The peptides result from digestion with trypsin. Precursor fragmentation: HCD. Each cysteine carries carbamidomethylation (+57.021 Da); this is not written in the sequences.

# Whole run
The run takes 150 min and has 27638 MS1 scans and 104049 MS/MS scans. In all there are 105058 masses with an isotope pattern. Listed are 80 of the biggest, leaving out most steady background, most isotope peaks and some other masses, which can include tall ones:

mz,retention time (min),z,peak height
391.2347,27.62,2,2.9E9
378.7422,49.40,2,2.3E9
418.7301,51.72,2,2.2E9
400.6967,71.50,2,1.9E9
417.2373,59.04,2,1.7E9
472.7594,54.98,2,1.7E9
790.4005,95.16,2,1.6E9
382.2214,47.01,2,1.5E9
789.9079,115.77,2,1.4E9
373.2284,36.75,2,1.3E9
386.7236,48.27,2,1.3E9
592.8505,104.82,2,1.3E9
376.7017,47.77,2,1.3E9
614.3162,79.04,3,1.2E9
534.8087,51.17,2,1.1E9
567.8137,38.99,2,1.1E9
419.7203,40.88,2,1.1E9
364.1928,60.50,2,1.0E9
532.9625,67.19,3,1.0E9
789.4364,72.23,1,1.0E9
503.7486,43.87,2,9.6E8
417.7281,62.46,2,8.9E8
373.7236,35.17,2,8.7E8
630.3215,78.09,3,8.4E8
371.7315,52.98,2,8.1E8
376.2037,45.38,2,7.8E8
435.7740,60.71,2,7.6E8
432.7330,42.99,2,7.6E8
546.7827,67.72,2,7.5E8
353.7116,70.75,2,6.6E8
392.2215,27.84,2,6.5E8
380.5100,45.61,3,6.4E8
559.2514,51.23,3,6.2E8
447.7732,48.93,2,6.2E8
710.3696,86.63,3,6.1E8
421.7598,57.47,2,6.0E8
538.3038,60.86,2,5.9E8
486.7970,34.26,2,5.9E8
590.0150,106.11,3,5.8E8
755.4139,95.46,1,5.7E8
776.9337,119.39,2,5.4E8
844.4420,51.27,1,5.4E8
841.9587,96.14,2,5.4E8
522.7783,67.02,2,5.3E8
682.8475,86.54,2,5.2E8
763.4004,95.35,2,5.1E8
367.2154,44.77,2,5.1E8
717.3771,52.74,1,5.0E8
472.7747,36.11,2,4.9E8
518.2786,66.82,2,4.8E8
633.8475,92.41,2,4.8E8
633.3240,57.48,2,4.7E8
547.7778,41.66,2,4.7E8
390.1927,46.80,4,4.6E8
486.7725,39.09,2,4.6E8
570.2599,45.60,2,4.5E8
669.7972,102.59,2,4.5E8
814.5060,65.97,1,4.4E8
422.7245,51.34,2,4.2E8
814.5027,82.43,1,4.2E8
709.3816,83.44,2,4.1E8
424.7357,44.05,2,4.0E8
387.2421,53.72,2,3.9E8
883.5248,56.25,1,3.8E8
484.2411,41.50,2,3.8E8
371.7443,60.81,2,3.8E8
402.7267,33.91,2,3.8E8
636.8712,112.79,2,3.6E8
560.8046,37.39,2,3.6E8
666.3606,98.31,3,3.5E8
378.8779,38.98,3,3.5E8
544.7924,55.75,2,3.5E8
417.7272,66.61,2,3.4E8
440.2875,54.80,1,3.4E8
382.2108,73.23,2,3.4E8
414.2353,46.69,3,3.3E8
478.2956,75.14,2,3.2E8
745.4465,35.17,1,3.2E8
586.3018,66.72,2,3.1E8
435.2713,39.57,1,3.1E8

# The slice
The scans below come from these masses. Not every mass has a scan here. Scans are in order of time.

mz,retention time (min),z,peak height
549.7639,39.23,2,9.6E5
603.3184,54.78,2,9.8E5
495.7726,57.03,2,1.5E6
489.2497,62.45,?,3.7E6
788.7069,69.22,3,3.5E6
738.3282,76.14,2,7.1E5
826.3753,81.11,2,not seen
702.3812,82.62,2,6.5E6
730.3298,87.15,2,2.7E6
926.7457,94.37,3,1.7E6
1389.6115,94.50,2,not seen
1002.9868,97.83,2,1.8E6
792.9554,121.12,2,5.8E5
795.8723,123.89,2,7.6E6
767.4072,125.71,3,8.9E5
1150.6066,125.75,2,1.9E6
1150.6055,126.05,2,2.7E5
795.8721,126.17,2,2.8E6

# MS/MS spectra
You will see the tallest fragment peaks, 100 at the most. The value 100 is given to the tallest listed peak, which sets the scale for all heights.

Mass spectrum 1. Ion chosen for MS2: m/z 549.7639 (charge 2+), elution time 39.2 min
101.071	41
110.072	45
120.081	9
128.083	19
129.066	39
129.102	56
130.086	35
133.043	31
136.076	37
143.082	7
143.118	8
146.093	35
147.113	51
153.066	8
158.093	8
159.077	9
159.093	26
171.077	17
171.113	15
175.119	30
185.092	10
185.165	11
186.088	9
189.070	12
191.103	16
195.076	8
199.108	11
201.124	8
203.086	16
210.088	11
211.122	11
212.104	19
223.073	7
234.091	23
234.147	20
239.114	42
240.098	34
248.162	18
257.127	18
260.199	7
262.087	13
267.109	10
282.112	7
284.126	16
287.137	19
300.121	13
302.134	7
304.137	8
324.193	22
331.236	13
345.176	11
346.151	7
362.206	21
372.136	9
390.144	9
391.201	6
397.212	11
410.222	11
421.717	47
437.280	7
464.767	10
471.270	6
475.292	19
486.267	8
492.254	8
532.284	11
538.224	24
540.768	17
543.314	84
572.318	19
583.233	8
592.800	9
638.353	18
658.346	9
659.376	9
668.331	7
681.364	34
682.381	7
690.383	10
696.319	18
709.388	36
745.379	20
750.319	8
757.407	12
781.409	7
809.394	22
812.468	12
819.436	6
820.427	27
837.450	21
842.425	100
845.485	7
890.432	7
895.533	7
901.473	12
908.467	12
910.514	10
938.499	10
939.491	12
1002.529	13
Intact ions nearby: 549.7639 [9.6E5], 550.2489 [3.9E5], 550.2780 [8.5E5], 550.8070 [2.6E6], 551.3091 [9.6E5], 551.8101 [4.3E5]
Best match: CTQAYLNTK
Probability correct: 0.99
Fragment assignments: 129.10 y1-H2O | 147.11 y1 | 101.07 immonium Q | 136.08 immonium Y | 709.39 y6 | 130.09 y1-NH3 | 133.04 a1 | 820.43 y7-NH3 | 234.09 a2 | 362.21 y3 | 837.45 y7 | 475.29 y4 | 248.16 y2 | 638.35 y5 | 540.77 precursor-H2O^2 | 262.09 b2 | 410.22 y7-H2O^2 | 345.18 y3-NH3 | 938.50 y8 | 390.14 b3 | 372.14 b3-H2O | 391.20 internal-YLN | 819.44 y7-H2O
Further peaks fit a co-eluting peptide: QQPSDPDALK (2+, m/z 549.78): 257.13 b2 | 260.20 y2 | 331.24 y3 | 543.31 y5 | 658.35 y6 | 745.38 y7 | 842.43 y8

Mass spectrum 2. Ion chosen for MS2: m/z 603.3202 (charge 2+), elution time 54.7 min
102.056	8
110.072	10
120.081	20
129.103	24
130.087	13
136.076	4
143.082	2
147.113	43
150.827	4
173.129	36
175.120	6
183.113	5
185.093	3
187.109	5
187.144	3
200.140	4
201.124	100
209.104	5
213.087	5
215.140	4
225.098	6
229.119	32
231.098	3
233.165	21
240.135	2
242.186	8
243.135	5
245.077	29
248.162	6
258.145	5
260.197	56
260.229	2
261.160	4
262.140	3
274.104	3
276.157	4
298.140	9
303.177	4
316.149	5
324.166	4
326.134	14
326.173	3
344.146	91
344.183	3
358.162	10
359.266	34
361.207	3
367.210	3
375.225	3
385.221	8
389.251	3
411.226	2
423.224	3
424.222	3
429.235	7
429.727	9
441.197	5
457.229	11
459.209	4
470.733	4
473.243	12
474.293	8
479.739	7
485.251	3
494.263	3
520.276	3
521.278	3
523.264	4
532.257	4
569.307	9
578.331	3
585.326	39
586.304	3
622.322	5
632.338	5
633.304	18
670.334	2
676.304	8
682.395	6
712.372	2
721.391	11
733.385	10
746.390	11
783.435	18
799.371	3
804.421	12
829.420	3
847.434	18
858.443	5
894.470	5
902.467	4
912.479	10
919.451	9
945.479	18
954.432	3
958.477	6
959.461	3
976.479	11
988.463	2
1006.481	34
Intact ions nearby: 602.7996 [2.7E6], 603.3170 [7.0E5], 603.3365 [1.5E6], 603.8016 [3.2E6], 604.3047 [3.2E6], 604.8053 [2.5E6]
Best match: FISHVQAFEK
Probability correct: 0.99
Fragment assignments: 147.11 y1 | 129.10 y1-H2O | 233.17 a2 | 120.08 immonium F | 945.48 y8 | 130.09 y1-NH3 | 473.24 y8^2 | 457.23 b8-NH3^2 | 721.39 y6 | 110.07 immonium H | 912.48 b8-H2O | 429.73 y7^2 | 102.06 immonium E | 622.32 y5 | 858.44 y7 | 258.15 y2-H2O | 261.16 b2 | 276.16 y2 | 521.28 y9-NH3^2 | 494.26 y4 | 423.22 y3 | 485.25 b4 | 712.37 b6

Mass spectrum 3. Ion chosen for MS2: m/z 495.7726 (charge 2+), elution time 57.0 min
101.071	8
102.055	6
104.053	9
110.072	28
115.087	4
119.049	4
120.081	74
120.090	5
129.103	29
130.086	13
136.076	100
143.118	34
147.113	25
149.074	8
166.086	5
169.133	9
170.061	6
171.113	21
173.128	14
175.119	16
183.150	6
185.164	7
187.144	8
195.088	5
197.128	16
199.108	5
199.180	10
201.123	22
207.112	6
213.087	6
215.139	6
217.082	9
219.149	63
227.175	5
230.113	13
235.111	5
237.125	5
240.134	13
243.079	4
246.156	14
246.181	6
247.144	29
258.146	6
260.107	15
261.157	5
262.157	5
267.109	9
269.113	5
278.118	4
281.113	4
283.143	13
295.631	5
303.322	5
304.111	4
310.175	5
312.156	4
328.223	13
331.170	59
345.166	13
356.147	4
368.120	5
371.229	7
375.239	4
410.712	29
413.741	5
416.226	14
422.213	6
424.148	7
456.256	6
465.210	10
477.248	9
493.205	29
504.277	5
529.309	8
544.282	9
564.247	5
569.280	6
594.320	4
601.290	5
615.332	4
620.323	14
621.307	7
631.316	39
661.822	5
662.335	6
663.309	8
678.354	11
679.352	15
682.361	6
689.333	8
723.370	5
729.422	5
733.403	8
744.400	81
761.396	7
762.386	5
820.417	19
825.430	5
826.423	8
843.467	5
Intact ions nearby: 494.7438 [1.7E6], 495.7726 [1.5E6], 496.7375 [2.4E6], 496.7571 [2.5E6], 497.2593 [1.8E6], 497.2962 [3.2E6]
Best match: FVLSQGPSR
Probability correct: 0.99
Fragment assignments: 744.40 y7 | 120.08 immonium F | 219.15 a2 | 631.32 y6 | 247.14 b2 | 175.12 y1 | 416.23 y4 | 283.14 internal-QGP | 544.28 y5 | 101.07 immonium Q | 843.47 y8

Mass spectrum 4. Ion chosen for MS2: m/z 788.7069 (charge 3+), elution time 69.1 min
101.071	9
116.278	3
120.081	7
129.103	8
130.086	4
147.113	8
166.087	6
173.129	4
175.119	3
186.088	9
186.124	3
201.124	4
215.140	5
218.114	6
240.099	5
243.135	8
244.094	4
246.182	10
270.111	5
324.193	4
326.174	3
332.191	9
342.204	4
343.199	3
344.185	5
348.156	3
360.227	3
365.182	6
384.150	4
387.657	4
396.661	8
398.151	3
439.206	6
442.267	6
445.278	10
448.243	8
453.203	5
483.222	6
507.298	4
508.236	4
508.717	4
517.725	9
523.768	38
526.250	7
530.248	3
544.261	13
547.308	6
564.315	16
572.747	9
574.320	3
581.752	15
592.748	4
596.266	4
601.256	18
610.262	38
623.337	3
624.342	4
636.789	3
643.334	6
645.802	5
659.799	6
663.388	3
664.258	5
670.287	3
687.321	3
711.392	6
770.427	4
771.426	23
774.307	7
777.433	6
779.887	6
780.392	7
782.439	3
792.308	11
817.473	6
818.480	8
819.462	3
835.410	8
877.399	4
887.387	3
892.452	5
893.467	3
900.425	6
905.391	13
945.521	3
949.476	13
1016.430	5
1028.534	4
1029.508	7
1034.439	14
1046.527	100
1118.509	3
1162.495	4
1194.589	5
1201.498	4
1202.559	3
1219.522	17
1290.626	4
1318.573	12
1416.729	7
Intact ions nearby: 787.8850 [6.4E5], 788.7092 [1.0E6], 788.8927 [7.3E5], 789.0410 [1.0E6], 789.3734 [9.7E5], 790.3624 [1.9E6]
Best match: none found

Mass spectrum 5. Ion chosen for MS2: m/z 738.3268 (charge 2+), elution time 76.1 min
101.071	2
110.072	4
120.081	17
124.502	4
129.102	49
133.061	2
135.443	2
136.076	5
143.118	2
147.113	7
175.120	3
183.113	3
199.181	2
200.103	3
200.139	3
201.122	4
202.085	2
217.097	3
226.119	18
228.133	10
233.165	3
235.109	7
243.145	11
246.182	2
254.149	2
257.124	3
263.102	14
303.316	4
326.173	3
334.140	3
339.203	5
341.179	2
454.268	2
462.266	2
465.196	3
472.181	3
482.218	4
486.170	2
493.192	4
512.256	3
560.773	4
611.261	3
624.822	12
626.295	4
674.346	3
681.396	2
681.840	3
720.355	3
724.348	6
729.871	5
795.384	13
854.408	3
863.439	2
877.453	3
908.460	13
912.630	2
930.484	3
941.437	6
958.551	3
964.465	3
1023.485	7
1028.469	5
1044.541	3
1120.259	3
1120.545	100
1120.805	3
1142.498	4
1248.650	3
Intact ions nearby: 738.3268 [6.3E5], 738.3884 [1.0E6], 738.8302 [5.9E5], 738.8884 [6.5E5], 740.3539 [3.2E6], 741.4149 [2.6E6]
Best match: FDANSSDINM(ox)AFK
Probability correct: 0.99
Fragment assignments: 129.10 y1-H2O | 120.08 immonium F | 263.10 b2 | 147.11 y1 | 235.11 a2 | 941.44 y8 | 1028.47 y9 | 626.30 y5 | 1142.50 y10 | 854.41 y7 | 964.47 y9-CH4SO | 334.14 b3 | 512.26 y4
Further peaks fit a co-eluting peptide: LNKPDIAIECFR (2+, m/z 738.39): 175.12 y1 | 228.13 b2 | 482.22 y3 | 611.26 y4 | 681.40 b6 | 724.35 y5 | 795.38 y6 | 908.46 y7 | 1023.49 y8 | 1120.55 y9

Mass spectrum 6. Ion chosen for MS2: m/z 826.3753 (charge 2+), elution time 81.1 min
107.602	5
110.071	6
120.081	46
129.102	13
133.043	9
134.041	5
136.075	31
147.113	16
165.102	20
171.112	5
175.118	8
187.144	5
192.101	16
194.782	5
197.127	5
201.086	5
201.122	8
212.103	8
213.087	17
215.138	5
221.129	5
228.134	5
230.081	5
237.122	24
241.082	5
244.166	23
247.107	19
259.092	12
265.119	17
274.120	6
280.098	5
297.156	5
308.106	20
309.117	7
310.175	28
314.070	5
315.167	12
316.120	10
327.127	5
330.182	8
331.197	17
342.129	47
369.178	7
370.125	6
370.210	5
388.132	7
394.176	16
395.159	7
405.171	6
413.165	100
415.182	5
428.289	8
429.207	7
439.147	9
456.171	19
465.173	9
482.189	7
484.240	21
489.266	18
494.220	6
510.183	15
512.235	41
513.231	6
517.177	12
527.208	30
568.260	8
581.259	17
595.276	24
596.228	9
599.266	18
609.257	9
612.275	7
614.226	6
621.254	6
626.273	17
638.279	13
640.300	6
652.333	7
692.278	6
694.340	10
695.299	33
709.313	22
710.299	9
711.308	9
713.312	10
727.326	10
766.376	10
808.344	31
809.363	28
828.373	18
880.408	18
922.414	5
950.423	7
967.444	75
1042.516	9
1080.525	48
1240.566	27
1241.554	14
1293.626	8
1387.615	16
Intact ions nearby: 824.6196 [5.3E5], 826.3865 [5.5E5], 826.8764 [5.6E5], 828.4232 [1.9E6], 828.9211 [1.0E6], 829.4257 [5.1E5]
Best match: YTFCLSNNYGTSPK
Probability correct: 0.99
Fragment assignments: 967.44 y9 | 1080.53 y10 | 120.08 immonium F | 136.08 immonium Y | 1240.57 y11 | 237.12 a2 | 244.17 y2 | 247.11 b2-H2O | 489.27 y5 | 880.41 y8 | 265.12 b2 | 331.20 y3 | 1387.62 y12 | 394.18 b3-H2O | 147.11 y1 | 129.10 y1-H2O | 315.17 internal-LSN | 766.38 y7 | 133.04 immonium C(cam) | 652.33 y6 | 429.21 internal-LSNN | 612.28 y11-NH3^2 | 950.42 y9-NH3 | 297.16 internal-LSN-H2O

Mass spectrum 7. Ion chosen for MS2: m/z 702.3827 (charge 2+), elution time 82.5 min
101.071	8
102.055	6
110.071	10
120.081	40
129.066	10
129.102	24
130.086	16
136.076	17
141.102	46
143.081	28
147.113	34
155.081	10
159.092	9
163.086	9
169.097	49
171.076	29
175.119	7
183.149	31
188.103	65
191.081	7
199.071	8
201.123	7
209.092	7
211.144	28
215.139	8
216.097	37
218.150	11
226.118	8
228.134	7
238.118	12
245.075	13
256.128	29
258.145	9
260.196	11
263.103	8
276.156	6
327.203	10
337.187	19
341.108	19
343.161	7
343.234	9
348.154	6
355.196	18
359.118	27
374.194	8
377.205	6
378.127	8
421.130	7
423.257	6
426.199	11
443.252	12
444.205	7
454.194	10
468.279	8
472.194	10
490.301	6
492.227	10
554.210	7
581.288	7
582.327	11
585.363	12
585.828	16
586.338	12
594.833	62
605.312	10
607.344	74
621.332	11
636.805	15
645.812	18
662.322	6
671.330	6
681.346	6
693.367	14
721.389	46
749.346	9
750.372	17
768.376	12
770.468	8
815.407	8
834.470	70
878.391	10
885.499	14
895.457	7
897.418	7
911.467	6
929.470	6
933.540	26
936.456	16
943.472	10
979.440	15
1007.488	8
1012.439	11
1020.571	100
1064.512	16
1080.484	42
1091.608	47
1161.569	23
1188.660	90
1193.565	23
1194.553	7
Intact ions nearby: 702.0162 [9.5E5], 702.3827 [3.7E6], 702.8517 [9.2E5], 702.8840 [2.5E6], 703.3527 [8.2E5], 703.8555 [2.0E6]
Best match: NTPASVLNPSYLK
Probability correct: 0.99
Fragment assignments: 1020.57 y9 | 1188.66 y11 | 607.34 y5 | 834.47 y7 | 188.10 a2 | 594.83 y11^2 | 169.10 internal-PA | 1091.61 y10 | 721.39 y6 | 141.10 internal-PA-CO | 216.10 b2 | 147.11 y1 | 256.13 internal-PAS | 933.54 y8 | 129.10 y1-H2O | 355.20 internal-PASV | 136.08 immonium Y | 585.83 y11-H2O^2 | 130.09 y1-NH3 | 693.37 precursor-H2O^2 | 238.12 internal-PAS-H2O | 260.20 y2 | 582.33 internal-PASVLN | 327.20 internal-VLN | 454.19 b5-NH3 | 258.15 internal-ASV | 199.07 b2-NH3 | 468.28 internal-PASVL | 228.13 internal-LN | 423.26 y3 | 348.15 internal-PSY

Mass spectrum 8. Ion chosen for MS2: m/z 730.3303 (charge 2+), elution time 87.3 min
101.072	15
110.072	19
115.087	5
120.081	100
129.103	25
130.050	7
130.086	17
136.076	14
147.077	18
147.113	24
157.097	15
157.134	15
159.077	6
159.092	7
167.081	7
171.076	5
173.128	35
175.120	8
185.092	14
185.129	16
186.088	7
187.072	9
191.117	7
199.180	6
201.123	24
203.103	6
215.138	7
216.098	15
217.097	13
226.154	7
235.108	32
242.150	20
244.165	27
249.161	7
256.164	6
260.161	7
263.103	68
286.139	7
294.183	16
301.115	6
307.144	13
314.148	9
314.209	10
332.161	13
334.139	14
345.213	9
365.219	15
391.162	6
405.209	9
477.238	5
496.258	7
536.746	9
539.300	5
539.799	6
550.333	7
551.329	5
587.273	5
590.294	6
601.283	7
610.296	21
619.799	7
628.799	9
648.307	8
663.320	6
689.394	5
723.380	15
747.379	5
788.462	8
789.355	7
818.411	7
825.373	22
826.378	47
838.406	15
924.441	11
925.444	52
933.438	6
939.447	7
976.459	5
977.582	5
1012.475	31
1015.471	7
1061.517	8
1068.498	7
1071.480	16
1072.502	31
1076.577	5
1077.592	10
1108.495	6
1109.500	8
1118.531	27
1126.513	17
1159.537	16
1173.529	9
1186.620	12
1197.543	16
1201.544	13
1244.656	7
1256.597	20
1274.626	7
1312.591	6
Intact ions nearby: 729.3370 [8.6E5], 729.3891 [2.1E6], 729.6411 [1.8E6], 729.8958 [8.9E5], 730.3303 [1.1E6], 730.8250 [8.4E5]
Compared with scan 5, the neutral mass is about 15.99 Da lighter. The peaks in common include scan 5's b2, b3 and y1. Moved by the same mass: scan 5's y4 to 496.26, y5 to 610.30, y7 to 838.41, y8 to 925.44, y9 to 1012.48.
Best match: FDANSSDINMAFK
Probability correct: 0.99
Fragment assignments: 120.08 immonium F | 263.10 b2 | 925.44 y8 | 235.11 a2 | 1012.48 y9 | 129.10 y1-H2O | 147.11 y1 | 610.30 y5 | 1126.51 y10 | 130.09 y1-NH3 | 1197.54 y11 | 294.18 y2 | 365.22 y3 | 838.41 y7 | 723.38 y6 | 334.14 b3 | 1109.50 y10-NH3 | 496.26 y4 | 1312.59 y12 | 1108.50 y10-H2O | 301.12 internal-DAN

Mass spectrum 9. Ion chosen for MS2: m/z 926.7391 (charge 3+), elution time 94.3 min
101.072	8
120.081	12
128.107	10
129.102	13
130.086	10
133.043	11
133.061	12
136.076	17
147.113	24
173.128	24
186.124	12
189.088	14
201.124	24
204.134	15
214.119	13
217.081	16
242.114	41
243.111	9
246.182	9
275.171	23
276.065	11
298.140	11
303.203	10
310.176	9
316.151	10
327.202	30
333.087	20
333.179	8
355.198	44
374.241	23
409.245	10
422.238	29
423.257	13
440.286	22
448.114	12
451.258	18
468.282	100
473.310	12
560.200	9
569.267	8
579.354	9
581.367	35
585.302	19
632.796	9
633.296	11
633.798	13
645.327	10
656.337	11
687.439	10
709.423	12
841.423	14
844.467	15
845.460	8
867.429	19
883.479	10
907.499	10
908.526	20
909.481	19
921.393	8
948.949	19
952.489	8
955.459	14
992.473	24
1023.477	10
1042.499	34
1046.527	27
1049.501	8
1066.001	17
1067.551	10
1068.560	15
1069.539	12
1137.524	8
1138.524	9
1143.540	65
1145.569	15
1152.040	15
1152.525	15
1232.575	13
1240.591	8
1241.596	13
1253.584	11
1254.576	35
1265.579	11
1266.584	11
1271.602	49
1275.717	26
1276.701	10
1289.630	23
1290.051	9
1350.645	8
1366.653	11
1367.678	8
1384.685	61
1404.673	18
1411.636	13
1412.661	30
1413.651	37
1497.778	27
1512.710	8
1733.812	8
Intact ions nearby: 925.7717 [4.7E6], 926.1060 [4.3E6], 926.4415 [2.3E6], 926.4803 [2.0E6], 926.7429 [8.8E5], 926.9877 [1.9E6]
Best match: VTDCGDFSYTDLDGSVSDHQGLYVK
Probability correct: 0.90
Fragment assignments: 1046.53 y9 | 147.11 y1 | 201.12 b2 | 173.13 a2 | 992.47 y18^2 | 1289.63 y12 | 333.09 internal-DCG | 867.43 y16^2 | 948.95 y17^2 | 1404.67 y13 | 136.08 immonium Y | 1066.00 y19^2 | 1152.04 y21^2 | 844.47 y7 | 129.10 y1-H2O | 448.11 internal-DCGD | 120.08 immonium F | 298.14 b3-H2O | 133.04 immonium C(cam) | 409.25 y3 | 316.15 b3 | 130.09 y1-NH3 | 645.33 y12^2 | 579.35 y5 | 246.18 y2 | 101.07 immonium Q | 1733.81 y16
Further peaks fit a co-eluting peptide: SEPHITELDNQVGDGDCGYTLVAGVK (3+, m/z 925.44): 217.08 b2 | 303.20 y3 | 374.24 y4 | 473.31 y5 | 687.44 y7 | 1067.55 y10

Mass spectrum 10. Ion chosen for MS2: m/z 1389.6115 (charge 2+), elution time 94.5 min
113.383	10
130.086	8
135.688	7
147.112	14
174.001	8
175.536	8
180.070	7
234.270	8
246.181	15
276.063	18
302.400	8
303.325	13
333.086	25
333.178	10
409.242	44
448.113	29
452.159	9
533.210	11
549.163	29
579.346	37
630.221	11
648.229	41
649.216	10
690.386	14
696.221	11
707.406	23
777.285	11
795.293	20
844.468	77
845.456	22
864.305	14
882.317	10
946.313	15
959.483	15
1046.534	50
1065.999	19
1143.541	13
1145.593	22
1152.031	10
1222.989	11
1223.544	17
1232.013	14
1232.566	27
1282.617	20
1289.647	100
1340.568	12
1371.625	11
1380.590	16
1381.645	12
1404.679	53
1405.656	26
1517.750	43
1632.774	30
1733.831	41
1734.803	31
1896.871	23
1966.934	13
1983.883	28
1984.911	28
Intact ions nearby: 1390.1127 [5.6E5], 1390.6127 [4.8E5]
The same neutral mass as scan 9, at another charge and at about the same time. The peaks in common include scan 9's y5, y7, y9, y12, y13, y16, y19^2 and y21^2.
Best match: VTDCGDFSYTDLDGSVSDHQGLYVK
Probability correct: 0.99
Fragment assignments: 1289.65 y12 | 844.47 y7 | 1404.68 y13 | 1046.53 y9 | 409.24 y3 | 1517.75 y14 | 1733.83 y16 | 648.23 b6 | 579.35 y5 | 1632.77 y15 | 448.11 internal-DCGD | 333.09 internal-DCG | 1896.87 y17 | 707.41 y6 | 1145.59 y10 | 795.29 b7 | 1066.00 y19^2 | 276.06 internal-DC | 1223.54 y22-NH3^2 | 1380.59 precursor-H2O^2 | 246.18 y2 | 959.48 y8 | 147.11 y1 | 864.31 b8-H2O | 690.39 y6-NH3 | 1966.93 y18-NH3 | 533.21 b5 | 630.22 b6-H2O | 777.29 b7-H2O | 1152.03 y21^2 | 882.32 b8 | 130.09 y1-NH3

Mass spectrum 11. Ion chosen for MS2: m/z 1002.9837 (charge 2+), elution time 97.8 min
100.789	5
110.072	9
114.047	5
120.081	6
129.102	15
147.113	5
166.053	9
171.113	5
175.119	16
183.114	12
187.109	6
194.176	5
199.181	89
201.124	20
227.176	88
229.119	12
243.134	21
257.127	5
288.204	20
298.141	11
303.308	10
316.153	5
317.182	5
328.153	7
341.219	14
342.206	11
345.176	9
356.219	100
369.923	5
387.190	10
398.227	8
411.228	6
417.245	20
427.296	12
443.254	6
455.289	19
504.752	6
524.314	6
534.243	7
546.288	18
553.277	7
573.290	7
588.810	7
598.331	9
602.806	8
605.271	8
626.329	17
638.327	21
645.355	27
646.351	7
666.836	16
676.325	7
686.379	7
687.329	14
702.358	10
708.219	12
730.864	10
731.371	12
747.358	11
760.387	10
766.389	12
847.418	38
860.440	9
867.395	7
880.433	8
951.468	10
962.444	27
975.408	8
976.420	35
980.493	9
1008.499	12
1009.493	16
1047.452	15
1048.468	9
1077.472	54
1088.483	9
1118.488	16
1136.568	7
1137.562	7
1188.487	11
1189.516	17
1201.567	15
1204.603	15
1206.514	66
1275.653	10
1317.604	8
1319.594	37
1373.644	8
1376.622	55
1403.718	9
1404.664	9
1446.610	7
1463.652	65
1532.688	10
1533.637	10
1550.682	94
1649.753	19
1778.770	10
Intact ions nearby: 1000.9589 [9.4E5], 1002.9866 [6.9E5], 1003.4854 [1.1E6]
Best match: LIEVSSGLEDDSDVEELR
Probability correct: 0.99
Fragment assignments: 356.22 b3 | 1550.68 y14 | 199.18 a2 | 227.18 b2 | 1206.51 y10 | 1463.65 y13 | 1376.62 y12 | 1077.47 y9 | 847.42 y7 | 1319.59 y11 | 645.36 y5 | 962.44 y8 | 243.13 internal-IE | 201.12 internal-EV-CO | 288.20 y2 | 417.25 y3 | 455.29 b4 | 1649.75 y15 | 546.29 y4 | 175.12 y1 | 427.30 a4 | 229.12 internal-EV | 342.21 internal-IEV | 298.14 internal-EVS-H2O | 760.39 y6 | 387.19 internal-SGLE | 345.18 internal-SSGL | 686.38 b7 | 524.31 b5-H2O | 187.11 internal-VS | 171.11 internal-GL | 316.15 internal-EVS

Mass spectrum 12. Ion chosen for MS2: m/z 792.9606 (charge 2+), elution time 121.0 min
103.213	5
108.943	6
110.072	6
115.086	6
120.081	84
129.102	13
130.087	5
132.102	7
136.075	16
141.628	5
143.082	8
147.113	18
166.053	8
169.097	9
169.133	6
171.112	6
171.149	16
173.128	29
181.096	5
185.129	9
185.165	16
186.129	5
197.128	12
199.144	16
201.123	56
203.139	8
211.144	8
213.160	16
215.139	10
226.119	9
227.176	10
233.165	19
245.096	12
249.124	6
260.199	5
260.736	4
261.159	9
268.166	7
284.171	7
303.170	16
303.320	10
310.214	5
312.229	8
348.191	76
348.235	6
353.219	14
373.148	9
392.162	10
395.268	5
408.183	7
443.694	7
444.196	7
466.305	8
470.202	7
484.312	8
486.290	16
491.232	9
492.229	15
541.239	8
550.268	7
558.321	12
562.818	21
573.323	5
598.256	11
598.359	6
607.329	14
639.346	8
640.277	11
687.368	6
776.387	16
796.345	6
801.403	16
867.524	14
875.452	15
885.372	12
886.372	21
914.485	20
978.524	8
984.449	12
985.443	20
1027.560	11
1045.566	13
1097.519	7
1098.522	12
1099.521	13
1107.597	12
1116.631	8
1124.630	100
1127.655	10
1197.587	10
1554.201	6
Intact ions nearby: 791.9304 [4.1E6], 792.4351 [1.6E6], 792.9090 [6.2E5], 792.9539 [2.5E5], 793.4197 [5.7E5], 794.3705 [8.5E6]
Best match: SIFLPLLNNSPEIK
Probability correct: 0.90
Fragment assignments: 1124.63 y10 | 120.08 immonium F | 348.19 b3 | 201.12 b2 | 173.13 a2 | 562.82 y10^2 | 914.49 y8 | 233.17 internal-IF-CO | 147.11 y1 | 801.40 y7 | 486.29 y4 | 129.10 y1-H2O | 558.32 b5 | 1107.60 y10-NH3 | 1027.56 y9 | 227.18 internal-LL | 261.16 internal-IF | 211.14 internal-LP | 639.35 internal-PLLNNS | 687.37 y6 | 130.09 y1-NH3 | 260.20 y2 | 573.32 y5

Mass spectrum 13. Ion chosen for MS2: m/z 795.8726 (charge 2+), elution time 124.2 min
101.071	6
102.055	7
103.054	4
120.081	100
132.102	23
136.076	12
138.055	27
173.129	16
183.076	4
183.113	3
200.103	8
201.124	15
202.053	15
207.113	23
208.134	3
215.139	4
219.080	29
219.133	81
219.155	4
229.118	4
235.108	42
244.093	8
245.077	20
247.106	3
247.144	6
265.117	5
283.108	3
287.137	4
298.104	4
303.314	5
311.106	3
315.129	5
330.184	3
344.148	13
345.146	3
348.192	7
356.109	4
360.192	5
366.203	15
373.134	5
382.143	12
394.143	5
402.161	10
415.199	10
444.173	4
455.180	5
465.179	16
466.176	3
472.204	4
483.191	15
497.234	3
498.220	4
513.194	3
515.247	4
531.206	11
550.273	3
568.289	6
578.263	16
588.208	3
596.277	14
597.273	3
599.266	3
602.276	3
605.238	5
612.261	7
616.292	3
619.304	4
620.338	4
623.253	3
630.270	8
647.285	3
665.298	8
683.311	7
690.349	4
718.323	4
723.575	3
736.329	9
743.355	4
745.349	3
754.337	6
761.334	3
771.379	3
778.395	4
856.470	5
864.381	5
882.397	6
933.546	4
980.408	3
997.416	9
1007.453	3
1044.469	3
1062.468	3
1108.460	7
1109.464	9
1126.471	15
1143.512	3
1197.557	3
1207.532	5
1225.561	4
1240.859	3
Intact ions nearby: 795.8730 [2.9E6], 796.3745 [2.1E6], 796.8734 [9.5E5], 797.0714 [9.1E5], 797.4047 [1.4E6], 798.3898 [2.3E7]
Best match: AM(ox)YTLSAQDEVFSL
Probability correct: 0.99
Fragment assignments: 120.08 immonium F | 219.13 y2 | 235.11 internal-FS | 219.08 b2 | 132.10 y1 | 207.11 internal-FS-CO | 245.08 internal-DE | 465.18 b4-H2O | 578.26 b5-H2O | 1126.47 b10 | 366.20 y3 | 201.12 y2-H2O | 483.19 b4 | 596.28 b5 | 344.15 internal-DEV | 136.08 immonium Y | 382.14 b3 | 402.16 internal-SAQD | 1109.46 b10-NH3 | 997.42 b9 | 736.33 b7-H2O | 244.09 internal-QD | 200.10 internal-AQ | 665.30 b6-H2O | 1108.46 b10-H2O | 683.31 b6 | 102.06 immonium E | 348.19 y3-H2O | 882.40 b8 | 101.07 immonium Q | 754.34 b7 | 247.14 internal-VF | 315.13 internal-AQD | 265.12 internal-YT | 864.38 b8-H2O | 373.13 internal-QDE | 1207.53 b11-H2O | 472.20 internal-QDEV | 619.30 b6-CH4SO | 444.17 internal-AQDE | 229.12 internal-EV | 1225.56 b11 | 287.14 internal-SAQ | 690.35 b7-CH4SO | 215.14 internal-TL | 1062.47 b10-CH4SO | 311.11 internal-M(ox)Y | 283.11 internal-M(ox)Y-CO | 247.11 internal-YT-H2O | 980.41 b9-NH3

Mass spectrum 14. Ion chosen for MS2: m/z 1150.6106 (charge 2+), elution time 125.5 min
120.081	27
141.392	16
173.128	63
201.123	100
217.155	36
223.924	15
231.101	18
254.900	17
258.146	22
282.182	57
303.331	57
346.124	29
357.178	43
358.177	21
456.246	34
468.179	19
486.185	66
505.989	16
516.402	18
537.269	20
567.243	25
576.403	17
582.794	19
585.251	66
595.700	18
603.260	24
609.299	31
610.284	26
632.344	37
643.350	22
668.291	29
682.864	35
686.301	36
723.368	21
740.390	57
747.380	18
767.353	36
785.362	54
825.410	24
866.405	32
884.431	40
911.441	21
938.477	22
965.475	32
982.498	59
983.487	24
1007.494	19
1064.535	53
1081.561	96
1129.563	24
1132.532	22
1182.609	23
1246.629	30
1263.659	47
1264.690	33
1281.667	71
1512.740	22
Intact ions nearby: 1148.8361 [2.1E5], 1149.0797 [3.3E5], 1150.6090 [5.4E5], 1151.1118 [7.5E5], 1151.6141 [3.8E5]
Best match: VEGAVGNLGNAVTVTEDGTVVTVV
Probability correct: 0.90
Fragment assignments: 201.12 a2 | 1081.56 b12 | 1281.67 b14 | 982.50 b11 | 740.39 b8 | 1064.54 b12-NH3 | 1263.66 b14-H2O | 357.18 b4 | 217.16 y2 | 456.25 b5 | 965.48 b11-NH3 | 609.30 b7-H2O | 346.12 internal-TED | 610.28 b7-NH3 | 1182.61 b13 | 258.15 a3 | 911.44 b10 | 723.37 b8-NH3

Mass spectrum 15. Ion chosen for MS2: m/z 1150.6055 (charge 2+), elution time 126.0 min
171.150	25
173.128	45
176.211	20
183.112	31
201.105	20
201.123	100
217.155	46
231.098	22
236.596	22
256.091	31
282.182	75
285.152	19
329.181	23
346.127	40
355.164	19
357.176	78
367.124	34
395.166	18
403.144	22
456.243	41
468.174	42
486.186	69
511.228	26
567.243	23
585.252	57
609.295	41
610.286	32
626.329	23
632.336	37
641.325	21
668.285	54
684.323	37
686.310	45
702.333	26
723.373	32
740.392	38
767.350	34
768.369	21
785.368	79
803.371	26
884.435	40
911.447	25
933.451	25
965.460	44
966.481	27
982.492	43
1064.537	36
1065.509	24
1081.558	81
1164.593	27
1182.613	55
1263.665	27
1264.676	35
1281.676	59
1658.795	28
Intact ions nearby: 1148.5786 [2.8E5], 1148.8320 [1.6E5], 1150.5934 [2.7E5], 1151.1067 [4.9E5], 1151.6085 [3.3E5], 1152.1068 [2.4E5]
Same precursor as scan 14. Shared peaks include scan 14's b5, b8, b10, b11, b12, b13, b14 and y2.
Best match: VEGAVGNLGNAVTVTEDGTVVTVV
Probability correct: 0.90
Fragment assignments: 201.12 a2 | 1081.56 b12 | 357.18 b4 | 1281.68 b14 | 1182.61 b13 | 217.16 y2 | 965.46 b11-NH3 | 982.49 b11 | 609.30 b7-H2O | 456.24 b5 | 346.13 internal-TED | 740.39 b8 | 1064.54 b12-NH3 | 1264.68 b14-H2O+i | 610.29 b7-NH3 | 1164.59 b13-H2O | 1263.67 b14-H2O | 911.45 b10 | 329.18 a4 | 231.10 internal-TE | 403.14 internal-TEDG

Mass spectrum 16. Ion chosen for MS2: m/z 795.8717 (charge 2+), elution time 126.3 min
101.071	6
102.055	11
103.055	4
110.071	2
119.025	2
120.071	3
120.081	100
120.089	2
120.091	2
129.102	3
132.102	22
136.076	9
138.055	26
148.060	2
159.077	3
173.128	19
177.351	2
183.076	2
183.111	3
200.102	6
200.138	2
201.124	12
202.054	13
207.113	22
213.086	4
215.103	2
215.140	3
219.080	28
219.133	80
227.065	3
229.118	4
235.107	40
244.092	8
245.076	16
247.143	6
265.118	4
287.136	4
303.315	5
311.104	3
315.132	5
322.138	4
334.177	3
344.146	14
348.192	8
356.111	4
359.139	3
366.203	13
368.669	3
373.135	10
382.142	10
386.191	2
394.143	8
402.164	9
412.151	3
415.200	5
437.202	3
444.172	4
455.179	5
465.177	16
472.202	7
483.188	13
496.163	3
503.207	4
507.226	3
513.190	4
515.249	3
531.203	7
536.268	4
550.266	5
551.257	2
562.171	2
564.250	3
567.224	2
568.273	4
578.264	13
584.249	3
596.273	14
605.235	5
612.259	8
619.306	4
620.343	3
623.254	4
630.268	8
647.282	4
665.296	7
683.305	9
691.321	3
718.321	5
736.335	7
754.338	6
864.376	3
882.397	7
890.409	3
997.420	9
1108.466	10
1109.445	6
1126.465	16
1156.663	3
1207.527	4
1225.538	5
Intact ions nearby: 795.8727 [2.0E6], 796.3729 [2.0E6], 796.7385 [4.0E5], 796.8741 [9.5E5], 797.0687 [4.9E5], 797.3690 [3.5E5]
Same precursor as scan 13, but 2 min later. The peaks in common include scan 13's b7, b8, b9, b10, b11, y1, y2 and y3.
Best match: AM(ox)YTLSAQDEVFSL
Probability correct: 0.99
Fragment assignments: 120.08 immonium F | 219.13 y2 | 235.11 internal-FS | 219.08 b2 | 207.11 internal-FS-CO | 132.10 y1 | 245.08 internal-DE | 465.18 b4-H2O | 1126.47 b10 | 344.15 internal-DEV | 596.27 b5 | 578.26 b5-H2O | 483.19 b4 | 366.20 y3 | 201.12 y2-H2O | 102.06 immonium E | 382.14 b3 | 373.14 internal-QDE | 1108.47 b10-H2O | 136.08 immonium Y | 402.16 internal-SAQD | 997.42 b9 | 683.31 b6 | 348.19 y3-H2O | 394.14 internal-M(ox)YT-H2O | 244.09 internal-QD | 882.40 b8 | 736.34 b7-H2O | 472.20 internal-QDEV | 665.30 b6-H2O | 1109.45 b10-NH3 | 247.14 internal-VF | 754.34 b7 | 200.10 internal-AQ | 101.07 immonium Q | 1225.54 b11 | 265.12 internal-YT | 287.14 internal-SAQ | 229.12 internal-EV | 619.31 b6-CH4SO | 1207.53 b11-H2O | 444.17 internal-AQDE | 227.07 internal-DE-H2O | 215.14 internal-TL | 412.15 internal-M(ox)YT | 159.08 internal-SA | 334.18 internal-VFS | 691.32 y6-H2O | 311.10 internal-M(ox)Y

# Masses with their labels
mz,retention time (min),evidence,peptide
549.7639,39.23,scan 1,CTQAYLNTK
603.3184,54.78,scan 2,FISHVQAFEK
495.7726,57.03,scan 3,FVLSQGPSR
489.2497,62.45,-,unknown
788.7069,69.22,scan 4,unknown
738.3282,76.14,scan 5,FDANSSDINM(ox)AFK
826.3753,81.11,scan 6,YTFCLSNNYGTSPK
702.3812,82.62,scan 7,NTPASVLNPSYLK
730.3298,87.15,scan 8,FDANSSDINMAFK
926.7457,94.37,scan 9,VTDCGDFSYTDLDGSVSDHQGLYVK
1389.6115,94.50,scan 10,VTDCGDFSYTDLDGSVSDHQGLYVK
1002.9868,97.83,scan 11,LIEVSSGLEDDSDVEELR
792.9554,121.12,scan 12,SIFLPLLNNSPEIK
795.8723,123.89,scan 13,AM(ox)YTLSAQDEVFSL
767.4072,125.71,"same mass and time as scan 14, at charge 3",VEGAVGNLGNAVTVTEDGTVVTVV
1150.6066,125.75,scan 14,VEGAVGNLGNAVTVTEDGTVVTVV
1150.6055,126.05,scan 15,VEGAVGNLGNAVTVTEDGTVVTVV
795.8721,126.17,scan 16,AM(ox)YTLSAQDEVFSL